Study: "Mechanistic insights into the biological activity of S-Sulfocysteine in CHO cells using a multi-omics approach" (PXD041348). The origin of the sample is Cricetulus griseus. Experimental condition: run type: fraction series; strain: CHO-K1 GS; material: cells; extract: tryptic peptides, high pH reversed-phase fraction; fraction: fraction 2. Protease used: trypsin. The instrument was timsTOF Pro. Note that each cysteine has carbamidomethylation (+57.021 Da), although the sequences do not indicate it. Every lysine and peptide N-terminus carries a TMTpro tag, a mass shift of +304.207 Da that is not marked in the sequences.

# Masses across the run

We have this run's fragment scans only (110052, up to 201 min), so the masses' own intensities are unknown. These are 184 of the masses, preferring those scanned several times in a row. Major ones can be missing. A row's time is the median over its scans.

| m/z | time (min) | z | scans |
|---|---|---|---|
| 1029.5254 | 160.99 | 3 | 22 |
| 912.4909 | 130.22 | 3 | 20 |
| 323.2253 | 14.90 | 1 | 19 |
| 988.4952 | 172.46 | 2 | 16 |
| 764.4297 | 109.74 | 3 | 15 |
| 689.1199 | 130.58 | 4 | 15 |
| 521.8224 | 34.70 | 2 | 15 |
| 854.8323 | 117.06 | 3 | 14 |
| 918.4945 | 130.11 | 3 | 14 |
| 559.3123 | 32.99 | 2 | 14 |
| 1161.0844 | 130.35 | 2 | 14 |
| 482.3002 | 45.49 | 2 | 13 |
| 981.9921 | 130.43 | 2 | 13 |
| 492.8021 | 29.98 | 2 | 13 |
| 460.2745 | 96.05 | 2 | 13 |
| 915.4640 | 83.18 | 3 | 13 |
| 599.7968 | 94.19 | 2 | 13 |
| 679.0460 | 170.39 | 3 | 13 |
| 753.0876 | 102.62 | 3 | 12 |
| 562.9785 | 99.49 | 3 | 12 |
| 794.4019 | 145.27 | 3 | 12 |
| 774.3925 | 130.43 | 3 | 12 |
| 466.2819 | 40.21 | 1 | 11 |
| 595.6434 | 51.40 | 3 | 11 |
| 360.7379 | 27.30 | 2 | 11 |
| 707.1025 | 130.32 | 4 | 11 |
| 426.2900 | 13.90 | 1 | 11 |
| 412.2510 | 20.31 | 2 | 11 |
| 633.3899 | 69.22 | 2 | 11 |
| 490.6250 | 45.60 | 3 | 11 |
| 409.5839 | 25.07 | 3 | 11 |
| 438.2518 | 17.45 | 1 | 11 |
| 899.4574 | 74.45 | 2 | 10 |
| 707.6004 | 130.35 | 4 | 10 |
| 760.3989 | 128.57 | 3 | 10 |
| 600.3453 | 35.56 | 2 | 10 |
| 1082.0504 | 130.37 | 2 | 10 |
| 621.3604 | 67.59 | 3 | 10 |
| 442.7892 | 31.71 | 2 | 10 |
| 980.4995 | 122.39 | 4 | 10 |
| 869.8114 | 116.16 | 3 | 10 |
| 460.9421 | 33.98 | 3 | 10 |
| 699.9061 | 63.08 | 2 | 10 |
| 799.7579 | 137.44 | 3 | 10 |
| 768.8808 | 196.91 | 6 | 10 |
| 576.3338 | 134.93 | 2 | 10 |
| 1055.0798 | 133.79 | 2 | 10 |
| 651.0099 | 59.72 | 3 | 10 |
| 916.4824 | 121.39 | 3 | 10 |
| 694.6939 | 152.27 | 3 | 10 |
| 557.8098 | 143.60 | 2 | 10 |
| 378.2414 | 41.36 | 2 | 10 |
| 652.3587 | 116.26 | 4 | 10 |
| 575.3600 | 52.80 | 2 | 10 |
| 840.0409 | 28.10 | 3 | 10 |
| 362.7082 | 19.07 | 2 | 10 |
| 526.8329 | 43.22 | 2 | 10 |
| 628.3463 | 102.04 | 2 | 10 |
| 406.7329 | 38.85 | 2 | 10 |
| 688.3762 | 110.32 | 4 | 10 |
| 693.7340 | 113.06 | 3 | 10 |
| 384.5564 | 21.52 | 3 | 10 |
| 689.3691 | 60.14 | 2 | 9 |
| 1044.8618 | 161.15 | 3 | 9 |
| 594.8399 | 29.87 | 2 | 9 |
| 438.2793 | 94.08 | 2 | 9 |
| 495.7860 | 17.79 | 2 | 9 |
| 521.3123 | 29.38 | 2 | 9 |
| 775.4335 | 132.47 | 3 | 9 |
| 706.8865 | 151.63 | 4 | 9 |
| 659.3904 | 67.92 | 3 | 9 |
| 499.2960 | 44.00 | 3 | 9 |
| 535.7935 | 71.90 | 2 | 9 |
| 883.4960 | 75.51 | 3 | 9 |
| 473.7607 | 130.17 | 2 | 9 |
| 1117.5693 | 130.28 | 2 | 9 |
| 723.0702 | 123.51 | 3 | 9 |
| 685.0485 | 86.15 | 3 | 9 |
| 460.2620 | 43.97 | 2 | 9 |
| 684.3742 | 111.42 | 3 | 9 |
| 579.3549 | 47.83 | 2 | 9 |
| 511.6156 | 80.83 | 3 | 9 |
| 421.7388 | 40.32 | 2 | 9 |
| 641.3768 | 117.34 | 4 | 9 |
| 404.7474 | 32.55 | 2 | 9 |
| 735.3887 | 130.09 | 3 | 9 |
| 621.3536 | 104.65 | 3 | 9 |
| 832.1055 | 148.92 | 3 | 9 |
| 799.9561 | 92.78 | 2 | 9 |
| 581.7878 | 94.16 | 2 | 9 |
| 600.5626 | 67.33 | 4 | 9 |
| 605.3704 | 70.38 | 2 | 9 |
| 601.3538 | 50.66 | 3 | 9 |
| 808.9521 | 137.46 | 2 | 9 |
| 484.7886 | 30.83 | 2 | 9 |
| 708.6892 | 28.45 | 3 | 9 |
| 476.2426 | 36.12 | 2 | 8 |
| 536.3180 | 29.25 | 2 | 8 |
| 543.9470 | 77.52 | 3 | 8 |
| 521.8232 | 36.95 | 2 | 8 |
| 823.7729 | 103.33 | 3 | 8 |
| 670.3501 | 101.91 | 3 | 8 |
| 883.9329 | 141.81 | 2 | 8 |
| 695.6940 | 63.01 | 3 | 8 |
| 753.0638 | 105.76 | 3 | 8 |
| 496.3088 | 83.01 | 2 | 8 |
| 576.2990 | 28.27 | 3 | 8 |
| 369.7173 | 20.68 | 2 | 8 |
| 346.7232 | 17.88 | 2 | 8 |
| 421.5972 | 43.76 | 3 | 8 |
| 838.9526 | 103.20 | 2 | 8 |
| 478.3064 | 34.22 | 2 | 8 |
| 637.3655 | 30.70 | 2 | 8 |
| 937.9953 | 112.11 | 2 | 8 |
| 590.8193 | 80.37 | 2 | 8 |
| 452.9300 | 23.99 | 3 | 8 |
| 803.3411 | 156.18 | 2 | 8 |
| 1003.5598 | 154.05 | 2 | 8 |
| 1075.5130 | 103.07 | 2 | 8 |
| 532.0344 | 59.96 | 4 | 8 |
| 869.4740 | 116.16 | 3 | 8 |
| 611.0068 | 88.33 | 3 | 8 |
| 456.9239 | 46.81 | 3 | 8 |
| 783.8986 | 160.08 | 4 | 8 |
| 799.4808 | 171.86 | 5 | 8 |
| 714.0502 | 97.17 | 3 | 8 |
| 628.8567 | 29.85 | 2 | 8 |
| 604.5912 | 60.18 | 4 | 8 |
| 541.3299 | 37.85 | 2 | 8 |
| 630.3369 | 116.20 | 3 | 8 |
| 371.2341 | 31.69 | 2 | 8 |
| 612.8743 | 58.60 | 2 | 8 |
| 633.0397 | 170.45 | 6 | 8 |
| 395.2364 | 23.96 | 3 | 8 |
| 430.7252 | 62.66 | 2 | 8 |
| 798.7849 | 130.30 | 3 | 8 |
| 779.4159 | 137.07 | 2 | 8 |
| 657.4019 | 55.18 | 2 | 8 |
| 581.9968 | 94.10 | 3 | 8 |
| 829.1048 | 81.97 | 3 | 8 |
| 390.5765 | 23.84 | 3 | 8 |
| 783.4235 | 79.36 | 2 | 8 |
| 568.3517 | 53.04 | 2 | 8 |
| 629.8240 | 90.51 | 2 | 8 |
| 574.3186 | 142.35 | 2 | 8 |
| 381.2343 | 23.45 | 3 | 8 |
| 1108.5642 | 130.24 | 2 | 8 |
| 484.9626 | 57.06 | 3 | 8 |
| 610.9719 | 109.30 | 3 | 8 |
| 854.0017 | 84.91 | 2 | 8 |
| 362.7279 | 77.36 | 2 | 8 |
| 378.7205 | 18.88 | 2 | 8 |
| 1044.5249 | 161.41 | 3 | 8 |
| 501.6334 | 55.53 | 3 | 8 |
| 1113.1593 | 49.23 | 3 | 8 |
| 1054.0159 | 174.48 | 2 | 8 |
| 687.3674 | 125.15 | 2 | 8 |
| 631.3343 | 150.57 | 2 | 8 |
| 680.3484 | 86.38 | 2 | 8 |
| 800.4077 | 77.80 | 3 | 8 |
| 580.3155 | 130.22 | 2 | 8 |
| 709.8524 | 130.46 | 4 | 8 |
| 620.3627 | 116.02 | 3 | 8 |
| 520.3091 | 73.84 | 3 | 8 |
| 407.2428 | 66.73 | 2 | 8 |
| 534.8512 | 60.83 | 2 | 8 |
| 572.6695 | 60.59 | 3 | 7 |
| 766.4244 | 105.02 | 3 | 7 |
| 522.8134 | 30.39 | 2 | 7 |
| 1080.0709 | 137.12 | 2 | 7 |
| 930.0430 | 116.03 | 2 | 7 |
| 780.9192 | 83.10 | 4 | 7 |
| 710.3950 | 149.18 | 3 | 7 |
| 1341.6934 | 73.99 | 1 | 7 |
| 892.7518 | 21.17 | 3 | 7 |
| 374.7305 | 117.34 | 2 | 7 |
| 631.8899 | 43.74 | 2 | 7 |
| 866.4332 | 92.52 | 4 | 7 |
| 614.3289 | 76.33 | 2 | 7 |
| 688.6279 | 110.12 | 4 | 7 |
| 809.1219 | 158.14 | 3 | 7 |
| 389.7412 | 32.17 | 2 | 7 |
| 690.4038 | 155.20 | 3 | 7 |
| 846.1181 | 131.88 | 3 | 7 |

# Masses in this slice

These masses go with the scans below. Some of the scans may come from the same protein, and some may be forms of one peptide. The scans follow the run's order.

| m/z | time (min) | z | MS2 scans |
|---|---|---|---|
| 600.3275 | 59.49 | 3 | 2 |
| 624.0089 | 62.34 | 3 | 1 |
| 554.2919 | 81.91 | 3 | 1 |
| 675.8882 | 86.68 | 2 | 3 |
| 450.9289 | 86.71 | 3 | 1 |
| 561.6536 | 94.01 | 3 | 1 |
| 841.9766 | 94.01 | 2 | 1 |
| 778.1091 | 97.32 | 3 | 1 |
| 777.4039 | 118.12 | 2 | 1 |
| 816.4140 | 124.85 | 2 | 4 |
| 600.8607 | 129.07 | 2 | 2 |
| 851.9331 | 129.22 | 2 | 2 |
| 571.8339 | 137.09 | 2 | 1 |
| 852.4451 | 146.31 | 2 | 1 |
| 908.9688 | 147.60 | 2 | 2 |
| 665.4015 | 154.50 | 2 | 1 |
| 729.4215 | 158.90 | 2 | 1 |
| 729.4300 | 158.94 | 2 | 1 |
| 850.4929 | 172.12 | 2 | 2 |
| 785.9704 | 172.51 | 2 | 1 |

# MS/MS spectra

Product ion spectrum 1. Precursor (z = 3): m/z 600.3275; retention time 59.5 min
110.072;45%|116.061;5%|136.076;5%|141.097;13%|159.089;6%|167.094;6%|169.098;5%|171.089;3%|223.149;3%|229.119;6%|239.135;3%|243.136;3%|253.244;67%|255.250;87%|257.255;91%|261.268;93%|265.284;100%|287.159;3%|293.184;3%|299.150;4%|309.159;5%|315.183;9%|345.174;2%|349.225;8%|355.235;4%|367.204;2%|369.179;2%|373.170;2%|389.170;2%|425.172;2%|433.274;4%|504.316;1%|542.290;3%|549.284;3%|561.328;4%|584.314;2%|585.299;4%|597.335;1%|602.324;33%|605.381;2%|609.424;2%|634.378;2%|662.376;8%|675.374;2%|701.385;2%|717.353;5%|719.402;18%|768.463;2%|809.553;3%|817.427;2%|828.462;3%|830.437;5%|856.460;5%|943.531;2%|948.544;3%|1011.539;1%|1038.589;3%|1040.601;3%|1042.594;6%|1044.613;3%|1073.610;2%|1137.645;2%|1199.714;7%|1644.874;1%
Peak labels: 602.32 = y6 | 717.35 = y7 | 830.44 = y8 | 943.53 = y9 | 433.27 = b1 | 504.32 = b2 | 561.33 = b3 | 662.38 = b4 | 719.40 = b5 | 856.46 = b6 | 315.18 = y3-H2O | 584.31 = y6-H2O | 585.30 = y6-NH3 | 701.39 = b5-H2O | 828.46 = a6 | 110.07 = imm H
Best match: QAGTGHIIDPATSAR
Probability: 99%
Source protein: Plectin (PLEC, Q9JI55)

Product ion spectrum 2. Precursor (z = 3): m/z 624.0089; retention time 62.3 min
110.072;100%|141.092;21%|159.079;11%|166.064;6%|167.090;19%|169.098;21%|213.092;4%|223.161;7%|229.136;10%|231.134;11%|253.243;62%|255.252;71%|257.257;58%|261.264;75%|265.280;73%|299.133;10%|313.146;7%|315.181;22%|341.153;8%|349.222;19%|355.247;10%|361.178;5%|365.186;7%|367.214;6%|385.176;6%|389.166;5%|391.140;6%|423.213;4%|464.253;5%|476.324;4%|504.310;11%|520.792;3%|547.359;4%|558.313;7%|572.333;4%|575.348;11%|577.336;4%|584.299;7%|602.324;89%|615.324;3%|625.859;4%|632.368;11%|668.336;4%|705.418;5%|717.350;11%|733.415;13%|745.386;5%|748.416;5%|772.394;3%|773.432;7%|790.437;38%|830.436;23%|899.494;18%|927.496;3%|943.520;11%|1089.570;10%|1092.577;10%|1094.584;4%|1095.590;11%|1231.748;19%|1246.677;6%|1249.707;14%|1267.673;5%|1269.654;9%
Against scan 1, the neutral mass is about 71.04 Da heavier. Recurring here: that scan's y6, y7, y8 and y9. Shifted by that mass: that scan's b1 to 504.31 (b2 here), b2 to 575.35 (b3 here), b3 to 632.37 (b4 here), b4 to 733.42 (b5 here), b5 to 790.44 (b6 here).
Peak labels: 602.32 = y6 | 717.35 = y7 | 830.44 = y8 | 943.52 = y9 | 504.31 = b2 | 575.35 = b3 | 632.37 = b4 | 733.42 = b5 | 790.44 = b6 | 927.50 = b7 | 464.25 = b7++ | 520.79 = b8++ | 577.34 = b9++ | 315.18 = y3-H2O | 705.42 = a5 | 110.07 = imm H
Best match: AQAGTGHIIDPATSAR
Probability: 99%
Source protein: Plectin (PLEC, Q9JI55)

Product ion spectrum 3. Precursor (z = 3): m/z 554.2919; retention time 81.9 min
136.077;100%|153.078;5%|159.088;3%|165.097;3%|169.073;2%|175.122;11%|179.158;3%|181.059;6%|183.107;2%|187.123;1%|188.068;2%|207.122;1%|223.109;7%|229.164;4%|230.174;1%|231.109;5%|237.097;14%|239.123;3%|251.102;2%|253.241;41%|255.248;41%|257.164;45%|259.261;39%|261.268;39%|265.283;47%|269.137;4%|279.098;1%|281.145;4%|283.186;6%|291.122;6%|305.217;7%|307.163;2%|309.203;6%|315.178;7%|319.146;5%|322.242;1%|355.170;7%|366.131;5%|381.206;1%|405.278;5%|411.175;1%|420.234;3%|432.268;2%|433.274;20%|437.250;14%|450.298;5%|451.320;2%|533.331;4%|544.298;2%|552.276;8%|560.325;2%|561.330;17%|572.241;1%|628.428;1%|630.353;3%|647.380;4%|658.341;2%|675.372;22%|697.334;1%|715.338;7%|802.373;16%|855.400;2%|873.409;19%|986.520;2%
Peak labels: 437.25 = y3 | 552.28 = y4 | 715.34 = y5 | 802.37 = y6 | 873.41 = y7 | 433.27 = b1 | 561.33 = b2 | 675.37 = b3 | 257.16 = y2-NH3 | 697.33 = y5-H2O | 855.40 = y7-H2O | 544.30 = b2-NH3 | 658.34 = b3-NH3 | 405.28 = a1 | 533.33 = a2 | 647.38 = a3 | 223.11 = internal-SY-CO | 251.10 = internal-SY | 279.10 = internal-YD | 366.13 = internal-SYD | 136.08 = imm Y
Best match: QQNLASYDYVR
Probability: 99%
Source protein: Plectin (PLEC, Q9JI55)

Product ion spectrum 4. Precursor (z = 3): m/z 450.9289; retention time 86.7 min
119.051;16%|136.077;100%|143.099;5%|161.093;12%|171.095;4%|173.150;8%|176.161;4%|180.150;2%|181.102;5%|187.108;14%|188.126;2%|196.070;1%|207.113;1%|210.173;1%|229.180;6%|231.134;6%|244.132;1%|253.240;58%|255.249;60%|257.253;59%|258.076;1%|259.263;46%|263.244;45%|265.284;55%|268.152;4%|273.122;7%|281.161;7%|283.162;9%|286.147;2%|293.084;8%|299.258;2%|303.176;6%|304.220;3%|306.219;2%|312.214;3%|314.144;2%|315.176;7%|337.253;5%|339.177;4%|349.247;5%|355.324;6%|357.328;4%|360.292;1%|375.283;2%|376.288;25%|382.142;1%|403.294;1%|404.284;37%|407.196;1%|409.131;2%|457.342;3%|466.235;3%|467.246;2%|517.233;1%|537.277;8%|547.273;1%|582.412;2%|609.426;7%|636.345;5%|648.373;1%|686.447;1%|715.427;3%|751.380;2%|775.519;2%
Peak labels: 303.18 = y2 | 466.24 = y3 | 537.28 = y4 | 636.35 = y5 | 751.38 = y6 | 404.28 = b1 | 715.43 = b4 | 286.15 = y2-NH3 | 376.29 = a1 | 136.08 = imm Y
Best match: VPVDVAYQR
Probability: 99%
Source protein: Plectin (PLEC, Q9JI55)

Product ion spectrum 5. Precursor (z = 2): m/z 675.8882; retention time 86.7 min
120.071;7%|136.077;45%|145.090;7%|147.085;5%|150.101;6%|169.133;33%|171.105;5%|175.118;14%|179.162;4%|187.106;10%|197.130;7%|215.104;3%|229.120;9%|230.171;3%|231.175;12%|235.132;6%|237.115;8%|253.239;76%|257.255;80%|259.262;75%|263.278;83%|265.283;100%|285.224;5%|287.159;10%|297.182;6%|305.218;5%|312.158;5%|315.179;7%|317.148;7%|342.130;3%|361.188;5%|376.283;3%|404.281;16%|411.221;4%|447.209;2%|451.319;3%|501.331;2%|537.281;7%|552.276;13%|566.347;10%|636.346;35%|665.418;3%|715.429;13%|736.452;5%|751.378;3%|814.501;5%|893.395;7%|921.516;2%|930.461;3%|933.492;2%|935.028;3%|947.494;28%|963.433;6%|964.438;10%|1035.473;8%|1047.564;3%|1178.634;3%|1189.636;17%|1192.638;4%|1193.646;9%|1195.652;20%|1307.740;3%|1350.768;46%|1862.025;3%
The same neutral mass as scan 4, at another charge and at about the same time. Recurring here: scan 4's b1, b4, y4, y5 and y6.
Peak labels: 175.12 = y1 | 537.28 = y4 | 636.35 = y5 | 751.38 = y6 | 947.49 = y8 | 404.28 = b1 | 501.33 = b2 | 715.43 = b4 | 814.50 = b5 | 930.46 = y8-NH3 | 376.28 = a1 | 1350.77 = parent | 136.08 = imm Y
Best match: VPVDVAYQR
Probability: 99%
Source protein: Plectin (PLEC, Q9JI55)

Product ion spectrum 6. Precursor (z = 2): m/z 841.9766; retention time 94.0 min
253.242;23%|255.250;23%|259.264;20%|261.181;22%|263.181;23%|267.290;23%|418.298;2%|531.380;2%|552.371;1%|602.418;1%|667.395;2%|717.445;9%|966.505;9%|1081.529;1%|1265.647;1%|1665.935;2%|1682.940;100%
Peak labels: 552.37 = y2 | 667.40 = y3 | 966.51 = y6 | 1081.53 = y7 | 1265.65 = y9 | 418.30 = b1 | 531.38 = b2 | 602.42 = b3 | 717.45 = b4 | 1682.94 = parent
Best match: ILADPSDDTK
Probability: 90%
Source protein: Plectin (PLEC, Q9JI55)

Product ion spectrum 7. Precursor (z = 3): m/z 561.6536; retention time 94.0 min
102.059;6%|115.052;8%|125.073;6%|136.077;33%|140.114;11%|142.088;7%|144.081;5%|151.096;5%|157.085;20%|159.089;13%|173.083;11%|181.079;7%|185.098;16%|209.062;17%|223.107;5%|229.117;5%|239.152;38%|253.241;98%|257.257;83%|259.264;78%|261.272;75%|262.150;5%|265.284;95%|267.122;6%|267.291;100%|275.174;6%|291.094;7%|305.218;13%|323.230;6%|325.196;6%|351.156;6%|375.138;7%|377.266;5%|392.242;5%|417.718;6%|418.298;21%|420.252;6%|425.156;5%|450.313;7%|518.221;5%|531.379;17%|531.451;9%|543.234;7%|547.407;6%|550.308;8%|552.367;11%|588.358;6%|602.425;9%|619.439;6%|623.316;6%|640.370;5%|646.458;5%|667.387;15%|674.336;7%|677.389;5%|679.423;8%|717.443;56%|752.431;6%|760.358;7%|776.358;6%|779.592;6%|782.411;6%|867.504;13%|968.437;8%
The same neutral mass as scan 6, in a different charge state and at about the same time. Shared peaks include that scan's b1, b2, b3, b4, y2 and y3.
Peak labels: 552.37 = y2 | 667.39 = y3 | 782.41 = y4 | 418.30 = b1 | 531.38 = b2 | 602.43 = b3 | 717.44 = b4 | 325.20 = y3-H2O++
Best match: ILADPSDDTK
Probability: 90%
Source protein: Plectin (PLEC, Q9JI55)

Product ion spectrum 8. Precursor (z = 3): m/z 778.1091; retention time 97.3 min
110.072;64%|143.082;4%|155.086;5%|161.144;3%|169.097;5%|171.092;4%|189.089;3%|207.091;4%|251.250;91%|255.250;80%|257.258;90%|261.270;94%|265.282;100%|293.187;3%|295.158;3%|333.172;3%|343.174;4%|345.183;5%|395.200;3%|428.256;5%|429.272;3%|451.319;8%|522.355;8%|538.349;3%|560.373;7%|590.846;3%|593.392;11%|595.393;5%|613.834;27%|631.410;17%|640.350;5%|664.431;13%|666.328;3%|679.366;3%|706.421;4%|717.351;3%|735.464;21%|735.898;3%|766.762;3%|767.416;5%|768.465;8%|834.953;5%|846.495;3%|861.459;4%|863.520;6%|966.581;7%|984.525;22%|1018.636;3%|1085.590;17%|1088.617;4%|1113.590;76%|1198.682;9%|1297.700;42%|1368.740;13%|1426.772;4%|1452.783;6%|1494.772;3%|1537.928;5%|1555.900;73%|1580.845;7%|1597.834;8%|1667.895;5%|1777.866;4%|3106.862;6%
Peak labels: 451.32 = y1 | 522.36 = y2 | 593.39 = y3 | 664.43 = y4 | 735.46 = y5 | 863.52 = y6 | 560.37 = b3 | 631.41 = b4 | 768.47 = b5 | 428.26 = b6++ | 984.53 = b7 | 1113.59 = b8 | 613.83 = b9++ | 1297.70 = b10 | 1368.74 = b11 | 1597.83 = b13 | 834.95 = b14++ | 846.50 = y6-NH3 | 1088.62 = y9-H2O | 429.27 = b2-H2O | 640.35 = b10-H2O++ | 1580.85 = b13-NH3 | 861.46 = b15-H2O++ | 1085.59 = a8 | 110.07 = imm H
Best match: AALAHSEEIAATQAAAAK
Probability: 99%
Source protein: Plectin (PLEC, Q9JI55)

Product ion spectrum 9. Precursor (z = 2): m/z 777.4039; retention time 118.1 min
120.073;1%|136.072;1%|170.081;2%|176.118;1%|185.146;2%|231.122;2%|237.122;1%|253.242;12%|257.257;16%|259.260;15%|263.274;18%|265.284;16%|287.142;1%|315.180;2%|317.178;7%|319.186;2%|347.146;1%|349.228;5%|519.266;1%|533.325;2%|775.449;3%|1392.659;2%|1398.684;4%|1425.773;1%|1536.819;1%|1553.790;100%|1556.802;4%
Peak labels: 519.27 = y4 | 533.33 = b2 | 775.45 = b4 | 1553.79 = parent
Best match: EVLEMESAWR
Probability: 90%
Source protein: Plectin (PLEC, Q9JI55)

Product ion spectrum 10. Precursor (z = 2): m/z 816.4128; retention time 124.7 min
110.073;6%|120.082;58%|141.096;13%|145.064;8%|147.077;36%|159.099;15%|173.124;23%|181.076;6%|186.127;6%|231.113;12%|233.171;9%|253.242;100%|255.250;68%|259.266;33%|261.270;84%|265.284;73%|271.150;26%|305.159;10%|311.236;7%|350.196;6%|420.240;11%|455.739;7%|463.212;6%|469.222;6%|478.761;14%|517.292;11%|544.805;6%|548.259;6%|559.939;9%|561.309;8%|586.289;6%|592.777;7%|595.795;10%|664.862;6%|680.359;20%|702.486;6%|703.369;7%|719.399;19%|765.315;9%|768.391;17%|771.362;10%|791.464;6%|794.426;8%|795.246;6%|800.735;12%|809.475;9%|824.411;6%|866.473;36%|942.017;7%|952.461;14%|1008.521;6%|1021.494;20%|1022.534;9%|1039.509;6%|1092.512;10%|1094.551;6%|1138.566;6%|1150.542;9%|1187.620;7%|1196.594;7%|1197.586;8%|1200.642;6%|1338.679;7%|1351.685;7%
Peak labels: 147.08 = y1 | 420.24 = b1 | 517.29 = b2 | 680.36 = b3 | 824.41 = b5 | 952.46 = b6 | 1039.51 = b7 | 1138.57 = b8 | 1338.68 = b10 | 1021.49 = b7-H2O | 120.08 = imm F
Best match: DPYSGQSVSLFQ
Probability: 99%
Source protein: Plectin (PLEC, Q9JI55)

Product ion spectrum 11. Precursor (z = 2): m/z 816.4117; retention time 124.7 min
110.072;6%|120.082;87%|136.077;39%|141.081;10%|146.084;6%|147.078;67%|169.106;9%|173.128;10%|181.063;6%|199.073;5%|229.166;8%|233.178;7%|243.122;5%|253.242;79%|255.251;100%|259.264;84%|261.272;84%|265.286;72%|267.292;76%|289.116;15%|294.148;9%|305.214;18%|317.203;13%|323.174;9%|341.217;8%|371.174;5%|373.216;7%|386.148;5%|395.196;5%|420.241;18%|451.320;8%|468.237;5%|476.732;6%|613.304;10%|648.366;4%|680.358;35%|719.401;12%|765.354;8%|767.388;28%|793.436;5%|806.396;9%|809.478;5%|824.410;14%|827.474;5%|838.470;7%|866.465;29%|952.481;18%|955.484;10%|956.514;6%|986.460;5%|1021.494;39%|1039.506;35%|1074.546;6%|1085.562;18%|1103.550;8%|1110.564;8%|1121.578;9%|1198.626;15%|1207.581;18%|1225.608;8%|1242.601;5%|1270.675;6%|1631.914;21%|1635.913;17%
Same precursor as scan 10 and at about the same time. Recurring here: scan 10's b1, b3, b5, b6, b7 and y1.
Peak labels: 147.08 = y1 | 294.15 = y2 | 420.24 = b1 | 680.36 = b3 | 767.39 = b4 | 824.41 = b5 | 952.48 = b6 | 1039.51 = b7 | 1225.61 = b9 | 806.40 = b5-H2O | 1021.49 = b7-H2O | 1207.58 = b9-H2O | 120.08 = imm F | 136.08 = imm Y | 305.21 = intact tag
Best match: DPYSGQSVSLFQ
Probability: 99%
Source protein: Plectin (PLEC, Q9JI55)

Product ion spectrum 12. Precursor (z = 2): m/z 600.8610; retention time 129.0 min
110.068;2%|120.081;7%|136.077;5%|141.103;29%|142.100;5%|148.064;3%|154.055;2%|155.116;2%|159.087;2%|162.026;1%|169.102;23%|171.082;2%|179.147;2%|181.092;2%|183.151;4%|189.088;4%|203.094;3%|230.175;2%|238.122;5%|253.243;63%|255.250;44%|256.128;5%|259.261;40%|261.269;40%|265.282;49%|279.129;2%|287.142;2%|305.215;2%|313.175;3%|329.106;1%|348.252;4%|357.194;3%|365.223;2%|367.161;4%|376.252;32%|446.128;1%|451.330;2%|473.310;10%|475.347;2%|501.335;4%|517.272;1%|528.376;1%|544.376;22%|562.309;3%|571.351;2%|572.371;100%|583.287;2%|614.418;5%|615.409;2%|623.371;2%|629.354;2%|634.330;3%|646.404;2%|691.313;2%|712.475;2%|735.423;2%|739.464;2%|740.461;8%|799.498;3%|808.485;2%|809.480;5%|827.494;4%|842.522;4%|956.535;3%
Peak labels: 629.35 = y6 | 376.25 = b1 | 473.31 = b2 | 572.37 = b3 | 740.46 = b5 | 827.49 = b6 | 956.54 = b7 | 809.48 = b6-H2O | 348.25 = a1 | 544.38 = a3 | 799.50 = a6 | 256.13 = internal-PAS | 305.22 = intact tag
Best match: APVPASELL
Probability: 95%
Source protein: Plectin (PLEC, Q9JI55)

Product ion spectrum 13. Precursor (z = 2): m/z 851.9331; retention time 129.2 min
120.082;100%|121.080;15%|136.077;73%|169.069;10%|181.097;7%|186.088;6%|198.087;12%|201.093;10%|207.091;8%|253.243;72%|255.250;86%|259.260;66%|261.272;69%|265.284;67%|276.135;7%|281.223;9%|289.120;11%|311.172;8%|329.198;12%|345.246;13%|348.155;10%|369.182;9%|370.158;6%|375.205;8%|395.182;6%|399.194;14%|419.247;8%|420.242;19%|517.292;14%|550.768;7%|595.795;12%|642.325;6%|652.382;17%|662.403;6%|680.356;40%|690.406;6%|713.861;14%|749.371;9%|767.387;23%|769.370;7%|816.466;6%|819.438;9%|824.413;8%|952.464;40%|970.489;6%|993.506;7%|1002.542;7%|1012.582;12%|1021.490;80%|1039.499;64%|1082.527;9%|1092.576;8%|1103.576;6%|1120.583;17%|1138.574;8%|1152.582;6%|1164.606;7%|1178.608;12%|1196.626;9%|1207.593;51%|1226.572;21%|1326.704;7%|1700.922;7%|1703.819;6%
Relative to scan 10, the neutral mass is about 71.04 Da heavier. Shared peaks include scan 10's b1, b2, b3, b5, b6, b7 and b8.
Peak labels: 420.24 = b1 | 517.29 = b2 | 680.36 = b3 | 767.39 = b4 | 824.41 = b5 | 952.46 = b6 | 1039.50 = b7 | 1138.57 = b8 | 348.16 = y3-NH3 | 749.37 = b4-H2O | 1021.49 = b7-H2O | 1207.59 = b9-H2O | 186.09 = internal-GQ | 276.14 = internal-FQ | 120.08 = imm F | 136.08 = imm Y
Best match: DPYSGQSVSLFQA
Probability: 99%
Source protein: Plectin (PLEC, Q9JI55)

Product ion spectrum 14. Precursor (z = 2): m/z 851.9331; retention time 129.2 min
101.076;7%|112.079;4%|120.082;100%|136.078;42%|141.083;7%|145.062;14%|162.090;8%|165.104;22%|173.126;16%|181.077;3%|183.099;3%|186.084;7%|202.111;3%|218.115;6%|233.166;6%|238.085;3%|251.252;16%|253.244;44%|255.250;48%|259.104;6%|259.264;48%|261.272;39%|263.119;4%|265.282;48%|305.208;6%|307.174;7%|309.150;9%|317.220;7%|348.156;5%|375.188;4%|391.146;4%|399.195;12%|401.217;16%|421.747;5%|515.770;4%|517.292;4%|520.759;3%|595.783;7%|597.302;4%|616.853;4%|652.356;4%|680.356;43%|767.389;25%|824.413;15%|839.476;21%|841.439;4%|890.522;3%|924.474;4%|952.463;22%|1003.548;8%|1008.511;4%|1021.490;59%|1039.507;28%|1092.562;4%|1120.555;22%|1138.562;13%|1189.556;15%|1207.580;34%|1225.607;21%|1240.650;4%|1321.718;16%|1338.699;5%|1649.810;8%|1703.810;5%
Same precursor as scan 13 and at about the same time. Shared peaks include scan 13's b2, b3, b4, b5, b6, b7 and b8.
Peak labels: 218.12 = y2 | 517.29 = b2 | 680.36 = b3 | 767.39 = b4 | 824.41 = b5 | 952.46 = b6 | 1039.51 = b7 | 1138.56 = b8 | 1225.61 = b9 | 1338.70 = b10 | 348.16 = y3-NH3 | 1021.49 = b7-H2O | 1120.56 = b8-H2O | 1207.58 = b9-H2O | 652.36 = a3 | 924.47 = a6 | 145.06 = internal-SG | 120.08 = imm F | 136.08 = imm Y
Best match: DPYSGQSVSLFQA
Probability: 99%
Source protein: Plectin (PLEC, Q9JI55)

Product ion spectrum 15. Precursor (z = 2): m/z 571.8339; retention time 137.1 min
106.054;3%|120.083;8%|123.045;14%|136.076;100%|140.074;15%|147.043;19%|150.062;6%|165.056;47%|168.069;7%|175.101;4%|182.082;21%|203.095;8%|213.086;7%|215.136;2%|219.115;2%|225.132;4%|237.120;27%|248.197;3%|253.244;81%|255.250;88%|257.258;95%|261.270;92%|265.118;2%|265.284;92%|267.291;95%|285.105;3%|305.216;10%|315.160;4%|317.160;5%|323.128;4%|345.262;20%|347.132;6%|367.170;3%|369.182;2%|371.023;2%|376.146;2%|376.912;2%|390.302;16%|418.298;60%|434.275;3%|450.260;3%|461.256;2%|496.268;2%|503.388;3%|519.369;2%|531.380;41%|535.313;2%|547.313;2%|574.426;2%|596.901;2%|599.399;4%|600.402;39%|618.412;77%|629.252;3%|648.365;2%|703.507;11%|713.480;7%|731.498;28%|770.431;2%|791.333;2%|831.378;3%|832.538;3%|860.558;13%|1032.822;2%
Peak labels: 182.08 = y1 | 418.30 = b1 | 531.38 = b2 | 618.41 = b3 | 731.50 = b4 | 860.56 = b5 | 265.12 = y2-H2O | 600.40 = b3-H2O | 713.48 = b4-H2O | 390.30 = a1 | 503.39 = a2 | 703.51 = a4 | 136.08 = imm Y | 305.22 = intact tag
Best match: IISLETY
Probability: 98%
Source protein: Plectin (PLEC, Q9JI55)

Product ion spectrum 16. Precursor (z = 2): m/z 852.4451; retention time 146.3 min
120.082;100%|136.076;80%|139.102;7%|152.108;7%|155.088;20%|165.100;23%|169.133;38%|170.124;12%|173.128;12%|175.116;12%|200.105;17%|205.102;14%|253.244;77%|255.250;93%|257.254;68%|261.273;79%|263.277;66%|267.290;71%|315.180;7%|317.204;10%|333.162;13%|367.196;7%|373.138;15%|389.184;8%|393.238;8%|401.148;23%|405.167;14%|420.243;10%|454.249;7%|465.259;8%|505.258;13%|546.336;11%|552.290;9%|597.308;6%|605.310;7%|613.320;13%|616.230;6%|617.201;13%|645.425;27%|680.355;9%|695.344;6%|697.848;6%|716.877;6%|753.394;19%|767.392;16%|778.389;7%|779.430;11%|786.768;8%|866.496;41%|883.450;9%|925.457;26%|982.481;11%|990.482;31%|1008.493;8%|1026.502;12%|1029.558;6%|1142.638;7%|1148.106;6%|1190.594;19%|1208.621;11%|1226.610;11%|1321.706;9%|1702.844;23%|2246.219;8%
Peak labels: 779.43 = y7 | 420.24 = b1 | 680.36 = b3 | 767.39 = b4 | 925.46 = b6 | 1026.50 = b7 | 1226.61 = b9 | 1008.49 = b7-H2O | 1208.62 = b9-H2O | 1321.71 = b10-H2O | 120.08 = imm F | 136.08 = imm Y
Best match: DPYSGTTISLFQA
Probability: 75%
Source protein: Plectin (PLEC, Q9JI55), if the peptide is right

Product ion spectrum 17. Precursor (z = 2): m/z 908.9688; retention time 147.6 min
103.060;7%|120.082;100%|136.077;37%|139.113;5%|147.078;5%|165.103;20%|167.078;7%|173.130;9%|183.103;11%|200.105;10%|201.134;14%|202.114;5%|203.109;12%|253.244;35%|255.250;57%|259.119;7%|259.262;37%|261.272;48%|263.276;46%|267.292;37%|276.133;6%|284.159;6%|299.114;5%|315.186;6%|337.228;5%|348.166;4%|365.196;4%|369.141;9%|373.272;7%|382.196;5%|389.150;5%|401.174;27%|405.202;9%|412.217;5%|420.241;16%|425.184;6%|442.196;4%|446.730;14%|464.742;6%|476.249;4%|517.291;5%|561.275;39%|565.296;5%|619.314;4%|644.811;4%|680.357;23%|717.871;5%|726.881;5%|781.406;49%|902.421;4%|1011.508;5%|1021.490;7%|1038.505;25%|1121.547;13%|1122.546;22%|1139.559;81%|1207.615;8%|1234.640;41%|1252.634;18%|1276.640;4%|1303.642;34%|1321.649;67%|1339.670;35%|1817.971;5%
Peak labels: 565.30 = y5 | 420.24 = b1 | 517.29 = b2 | 680.36 = b3 | 781.41 = b4 | 1038.51 = b6 | 1139.56 = b7 | 1252.63 = b8 | 1339.67 = b9 | 1021.49 = b6-NH3 | 1121.55 = b7-H2O | 1234.64 = b8-H2O | 1321.65 = b9-H2O | 276.13 = internal-FQ | 476.25 = internal-SLFQ | 120.08 = imm F | 136.08 = imm Y
Best match: DPYTEQTISLFQA
Probability: 99%
Source protein: Plectin (PLEC, Q9JI55)

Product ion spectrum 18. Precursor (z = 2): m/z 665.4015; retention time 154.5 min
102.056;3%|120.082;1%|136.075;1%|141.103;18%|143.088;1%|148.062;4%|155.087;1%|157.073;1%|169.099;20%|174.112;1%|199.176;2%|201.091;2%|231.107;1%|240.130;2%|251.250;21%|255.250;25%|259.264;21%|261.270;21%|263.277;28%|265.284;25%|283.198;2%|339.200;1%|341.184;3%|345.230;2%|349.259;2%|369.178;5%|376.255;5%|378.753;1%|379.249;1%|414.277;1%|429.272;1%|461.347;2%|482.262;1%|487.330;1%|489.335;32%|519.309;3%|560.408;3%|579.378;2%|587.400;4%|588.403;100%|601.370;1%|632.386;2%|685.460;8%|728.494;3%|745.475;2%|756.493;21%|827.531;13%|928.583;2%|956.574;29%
Peak labels: 148.06 = y1 | 376.26 = b1 | 489.34 = b2 | 588.40 = b3 | 685.46 = b4 | 756.49 = b5 | 827.53 = b6 | 956.57 = b7 | 560.41 = a3 | 728.49 = a5 | 928.58 = a7 | 141.10 = internal-PA-CO | 169.10 = internal-PA | 339.20 = internal-VPAA | 369.18 = internal-PAAE | 482.26 = internal-PAAEL | 102.06 = imm E
Best match: ALVPAAELLE
Probability: 99%
Source protein: Plectin (PLEC, Q9JI55)

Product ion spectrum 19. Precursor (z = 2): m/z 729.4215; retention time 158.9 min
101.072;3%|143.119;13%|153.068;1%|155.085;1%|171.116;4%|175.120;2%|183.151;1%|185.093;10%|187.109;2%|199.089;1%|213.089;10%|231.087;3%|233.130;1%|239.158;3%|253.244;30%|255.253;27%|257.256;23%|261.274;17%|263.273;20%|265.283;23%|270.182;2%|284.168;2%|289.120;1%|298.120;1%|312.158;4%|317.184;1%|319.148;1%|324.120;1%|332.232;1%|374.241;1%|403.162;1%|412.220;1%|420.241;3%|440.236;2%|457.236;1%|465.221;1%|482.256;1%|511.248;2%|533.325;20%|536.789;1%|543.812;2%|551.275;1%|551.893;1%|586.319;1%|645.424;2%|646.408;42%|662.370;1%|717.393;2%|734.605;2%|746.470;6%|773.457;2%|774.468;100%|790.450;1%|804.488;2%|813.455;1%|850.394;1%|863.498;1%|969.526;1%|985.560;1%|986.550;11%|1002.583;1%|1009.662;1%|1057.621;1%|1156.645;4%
Peak labels: 420.24 = b1 | 533.33 = b2 | 646.41 = b3 | 774.47 = b4 | 986.55 = b6 | 1156.65 = b8 | 969.53 = b6-NH3 | 746.47 = a4 | 185.09 = internal-PD-CO | 213.09 = internal-PD | 270.18 = internal-VAV | 312.16 = internal-PDV | 101.07 = imm Q
Best match: DLLQPDVAVAL
Probability: 80%
Source protein: Plectin (PLEC, Q9JI55), if the peptide is right

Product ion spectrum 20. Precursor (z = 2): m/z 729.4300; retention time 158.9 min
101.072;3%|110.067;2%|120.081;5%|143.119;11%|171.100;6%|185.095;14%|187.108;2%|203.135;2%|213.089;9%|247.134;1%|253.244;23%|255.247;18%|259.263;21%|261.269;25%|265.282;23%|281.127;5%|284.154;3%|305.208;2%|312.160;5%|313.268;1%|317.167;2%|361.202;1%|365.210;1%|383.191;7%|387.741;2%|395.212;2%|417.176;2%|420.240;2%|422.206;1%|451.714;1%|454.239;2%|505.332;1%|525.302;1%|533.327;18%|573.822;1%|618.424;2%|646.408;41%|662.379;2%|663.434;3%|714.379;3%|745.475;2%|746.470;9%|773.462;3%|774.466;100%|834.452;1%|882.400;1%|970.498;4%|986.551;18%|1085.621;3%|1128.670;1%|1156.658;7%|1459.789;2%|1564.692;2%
Peak labels: 203.14 = y2 | 420.24 = b1 | 533.33 = b2 | 646.41 = b3 | 774.47 = b4 | 986.55 = b6 | 1085.62 = b7 | 1156.66 = b8 | 505.33 = a2 | 618.42 = a3 | 746.47 = a4 | 213.09 = internal-PD | 383.19 = internal-PDVA | 101.07 = imm Q
Best match: DLLQPDVAVAL
Probability: 99%
Source protein: Plectin (PLEC, Q9JI55)

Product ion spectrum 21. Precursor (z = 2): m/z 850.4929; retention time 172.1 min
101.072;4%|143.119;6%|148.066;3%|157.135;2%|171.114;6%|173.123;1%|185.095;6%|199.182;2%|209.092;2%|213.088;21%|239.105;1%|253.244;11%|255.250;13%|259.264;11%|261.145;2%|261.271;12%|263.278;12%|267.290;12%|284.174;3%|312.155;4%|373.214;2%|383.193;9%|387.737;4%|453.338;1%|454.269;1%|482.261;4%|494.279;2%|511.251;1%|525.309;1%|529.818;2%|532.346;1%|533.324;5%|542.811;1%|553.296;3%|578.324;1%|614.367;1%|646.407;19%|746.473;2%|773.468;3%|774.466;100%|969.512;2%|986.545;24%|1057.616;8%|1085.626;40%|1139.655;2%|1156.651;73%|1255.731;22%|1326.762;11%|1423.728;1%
Compared with scan 20, the neutral mass is about 242.13 Da heavier. The peaks in common include that scan's b2, b3, b4, b6, b7 and b8.
Peak labels: 261.15 = y2 | 533.32 = b2 | 646.41 = b3 | 774.47 = b4 | 986.55 = b6 | 1085.63 = b7 | 1156.65 = b8 | 1255.73 = b9 | 1326.76 = b10 | 969.51 = b6-NH3 | 746.47 = a4 | 1057.62 = a7 | 143.12 = internal-VA-CO | 171.11 = internal-VA | 213.09 = internal-PD | 312.16 = internal-PDV | 383.19 = internal-PDVA | 482.26 = internal-PDVAV | 553.30 = internal-PDVAVA | 101.07 = imm Q
Best match: DLLQPDVAVALLE
Probability: 99%
Source protein: Plectin (PLEC, Q9JI55)

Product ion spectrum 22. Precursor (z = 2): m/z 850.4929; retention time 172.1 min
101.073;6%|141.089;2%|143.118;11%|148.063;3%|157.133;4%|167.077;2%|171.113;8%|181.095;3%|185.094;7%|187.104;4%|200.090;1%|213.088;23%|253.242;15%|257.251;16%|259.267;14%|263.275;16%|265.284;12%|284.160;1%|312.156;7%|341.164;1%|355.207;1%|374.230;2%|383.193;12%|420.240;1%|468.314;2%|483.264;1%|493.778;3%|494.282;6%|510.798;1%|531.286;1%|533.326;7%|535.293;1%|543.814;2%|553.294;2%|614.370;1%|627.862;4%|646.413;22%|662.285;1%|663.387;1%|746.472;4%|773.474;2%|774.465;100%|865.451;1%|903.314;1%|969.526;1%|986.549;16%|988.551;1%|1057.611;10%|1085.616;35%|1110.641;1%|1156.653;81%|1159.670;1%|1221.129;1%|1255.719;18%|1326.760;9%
The same precursor as scan 21 and at about the same time. The peaks in common include that scan's b2, b3, b4, b6, b7, b8, b9 and b10.
Peak labels: 148.06 = y1 | 374.23 = y3 | 420.24 = b1 | 533.33 = b2 | 646.41 = b3 | 774.47 = b4 | 986.55 = b6 | 1085.62 = b7 | 1156.65 = b8 | 1255.72 = b9 | 1326.76 = b10 | 969.53 = b6-NH3 | 746.47 = a4 | 143.12 = internal-VA-CO | 171.11 = internal-VA | 185.09 = internal-PD-CO | 213.09 = internal-PD | 312.16 = internal-PDV | 383.19 = internal-PDVA
Best match: DLLQPDVAVALLE
Probability: 99%
Source protein: Plectin (PLEC, Q9JI55)

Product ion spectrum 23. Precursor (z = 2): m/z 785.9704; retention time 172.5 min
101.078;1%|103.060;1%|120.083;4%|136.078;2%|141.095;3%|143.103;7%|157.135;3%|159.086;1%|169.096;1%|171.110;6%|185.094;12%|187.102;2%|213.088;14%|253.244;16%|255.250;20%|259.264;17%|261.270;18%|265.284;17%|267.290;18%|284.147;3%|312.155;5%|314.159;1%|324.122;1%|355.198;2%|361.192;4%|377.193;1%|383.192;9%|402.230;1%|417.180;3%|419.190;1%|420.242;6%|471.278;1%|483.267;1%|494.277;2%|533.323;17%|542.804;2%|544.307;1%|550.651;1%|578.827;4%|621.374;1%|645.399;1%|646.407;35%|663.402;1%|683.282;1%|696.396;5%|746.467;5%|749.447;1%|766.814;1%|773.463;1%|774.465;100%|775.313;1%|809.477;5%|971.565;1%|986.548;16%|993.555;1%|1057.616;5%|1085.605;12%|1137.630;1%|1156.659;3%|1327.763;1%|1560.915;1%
Against scan 20, the neutral mass is about 113.08 Da heavier. Recurring here: scan 20's b1, b2, b3, b4, b6, b7 and b8.
Peak labels: 420.24 = b1 | 533.32 = b2 | 646.41 = b3 | 774.47 = b4 | 986.55 = b6 | 1085.61 = b7 | 1156.66 = b8 | 746.47 = a4 | 1057.62 = a7 | 213.09 = internal-PD | 312.16 = internal-PDV | 383.19 = internal-PDVA
Best match: DLLQPDVAVALL
Probability: 99%
Source protein: Plectin (PLEC, Q9JI55)

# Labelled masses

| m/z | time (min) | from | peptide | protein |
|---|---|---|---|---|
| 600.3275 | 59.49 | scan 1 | QAGTGHIIDPATSAR | PLEC |
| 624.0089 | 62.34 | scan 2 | AQAGTGHIIDPATSAR | PLEC |
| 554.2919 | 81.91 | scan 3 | QQNLASYDYVR | PLEC |
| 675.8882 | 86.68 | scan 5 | VPVDVAYQR | PLEC |
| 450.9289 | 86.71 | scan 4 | VPVDVAYQR | PLEC |
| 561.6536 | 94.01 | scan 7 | ILADPSDDTK | PLEC |
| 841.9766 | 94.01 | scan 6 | ILADPSDDTK | PLEC |
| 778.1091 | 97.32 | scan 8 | AALAHSEEIAATQAAAAK | PLEC |
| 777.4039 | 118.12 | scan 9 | EVLEMESAWR | PLEC |
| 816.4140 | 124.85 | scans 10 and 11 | DPYSGQSVSLFQ | PLEC |
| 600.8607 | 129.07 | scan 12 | APVPASELL | PLEC |
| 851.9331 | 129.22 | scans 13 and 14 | DPYSGQSVSLFQA | PLEC |
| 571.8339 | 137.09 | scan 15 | IISLETY | PLEC |
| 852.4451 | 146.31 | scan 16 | DPYSGTTISLFQA (uncertain) | PLEC, if the peptide is right |
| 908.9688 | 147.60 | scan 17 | DPYTEQTISLFQA | PLEC |
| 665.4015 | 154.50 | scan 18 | ALVPAAELLE | PLEC |
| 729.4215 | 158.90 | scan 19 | DLLQPDVAVAL (uncertain) | PLEC, if the peptide is right |
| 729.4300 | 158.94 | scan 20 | DLLQPDVAVAL | PLEC |
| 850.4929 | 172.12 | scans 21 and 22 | DLLQPDVAVALLE | PLEC |
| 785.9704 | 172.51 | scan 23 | DLLQPDVAVALL | PLEC |

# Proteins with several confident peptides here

- Scans 1, 2, 3, 4, 5, 6, 7, 8, 9, 10, 11, 12, 13, 14, 15, 17, 18, 20, 21, 22 and 23: 16 peptides of Plectin (PLEC, Q9JI55). These scans cover residues 2533-2550, 2750-2758, 2905-2914, 2973-3001, 3033-3045, 3236-3244, 3427-3436, 3560-3570, 3583-3589, 3601-3610 and 3699-3711 of its 4473 residues. Scans 16 and 19 may belong here too.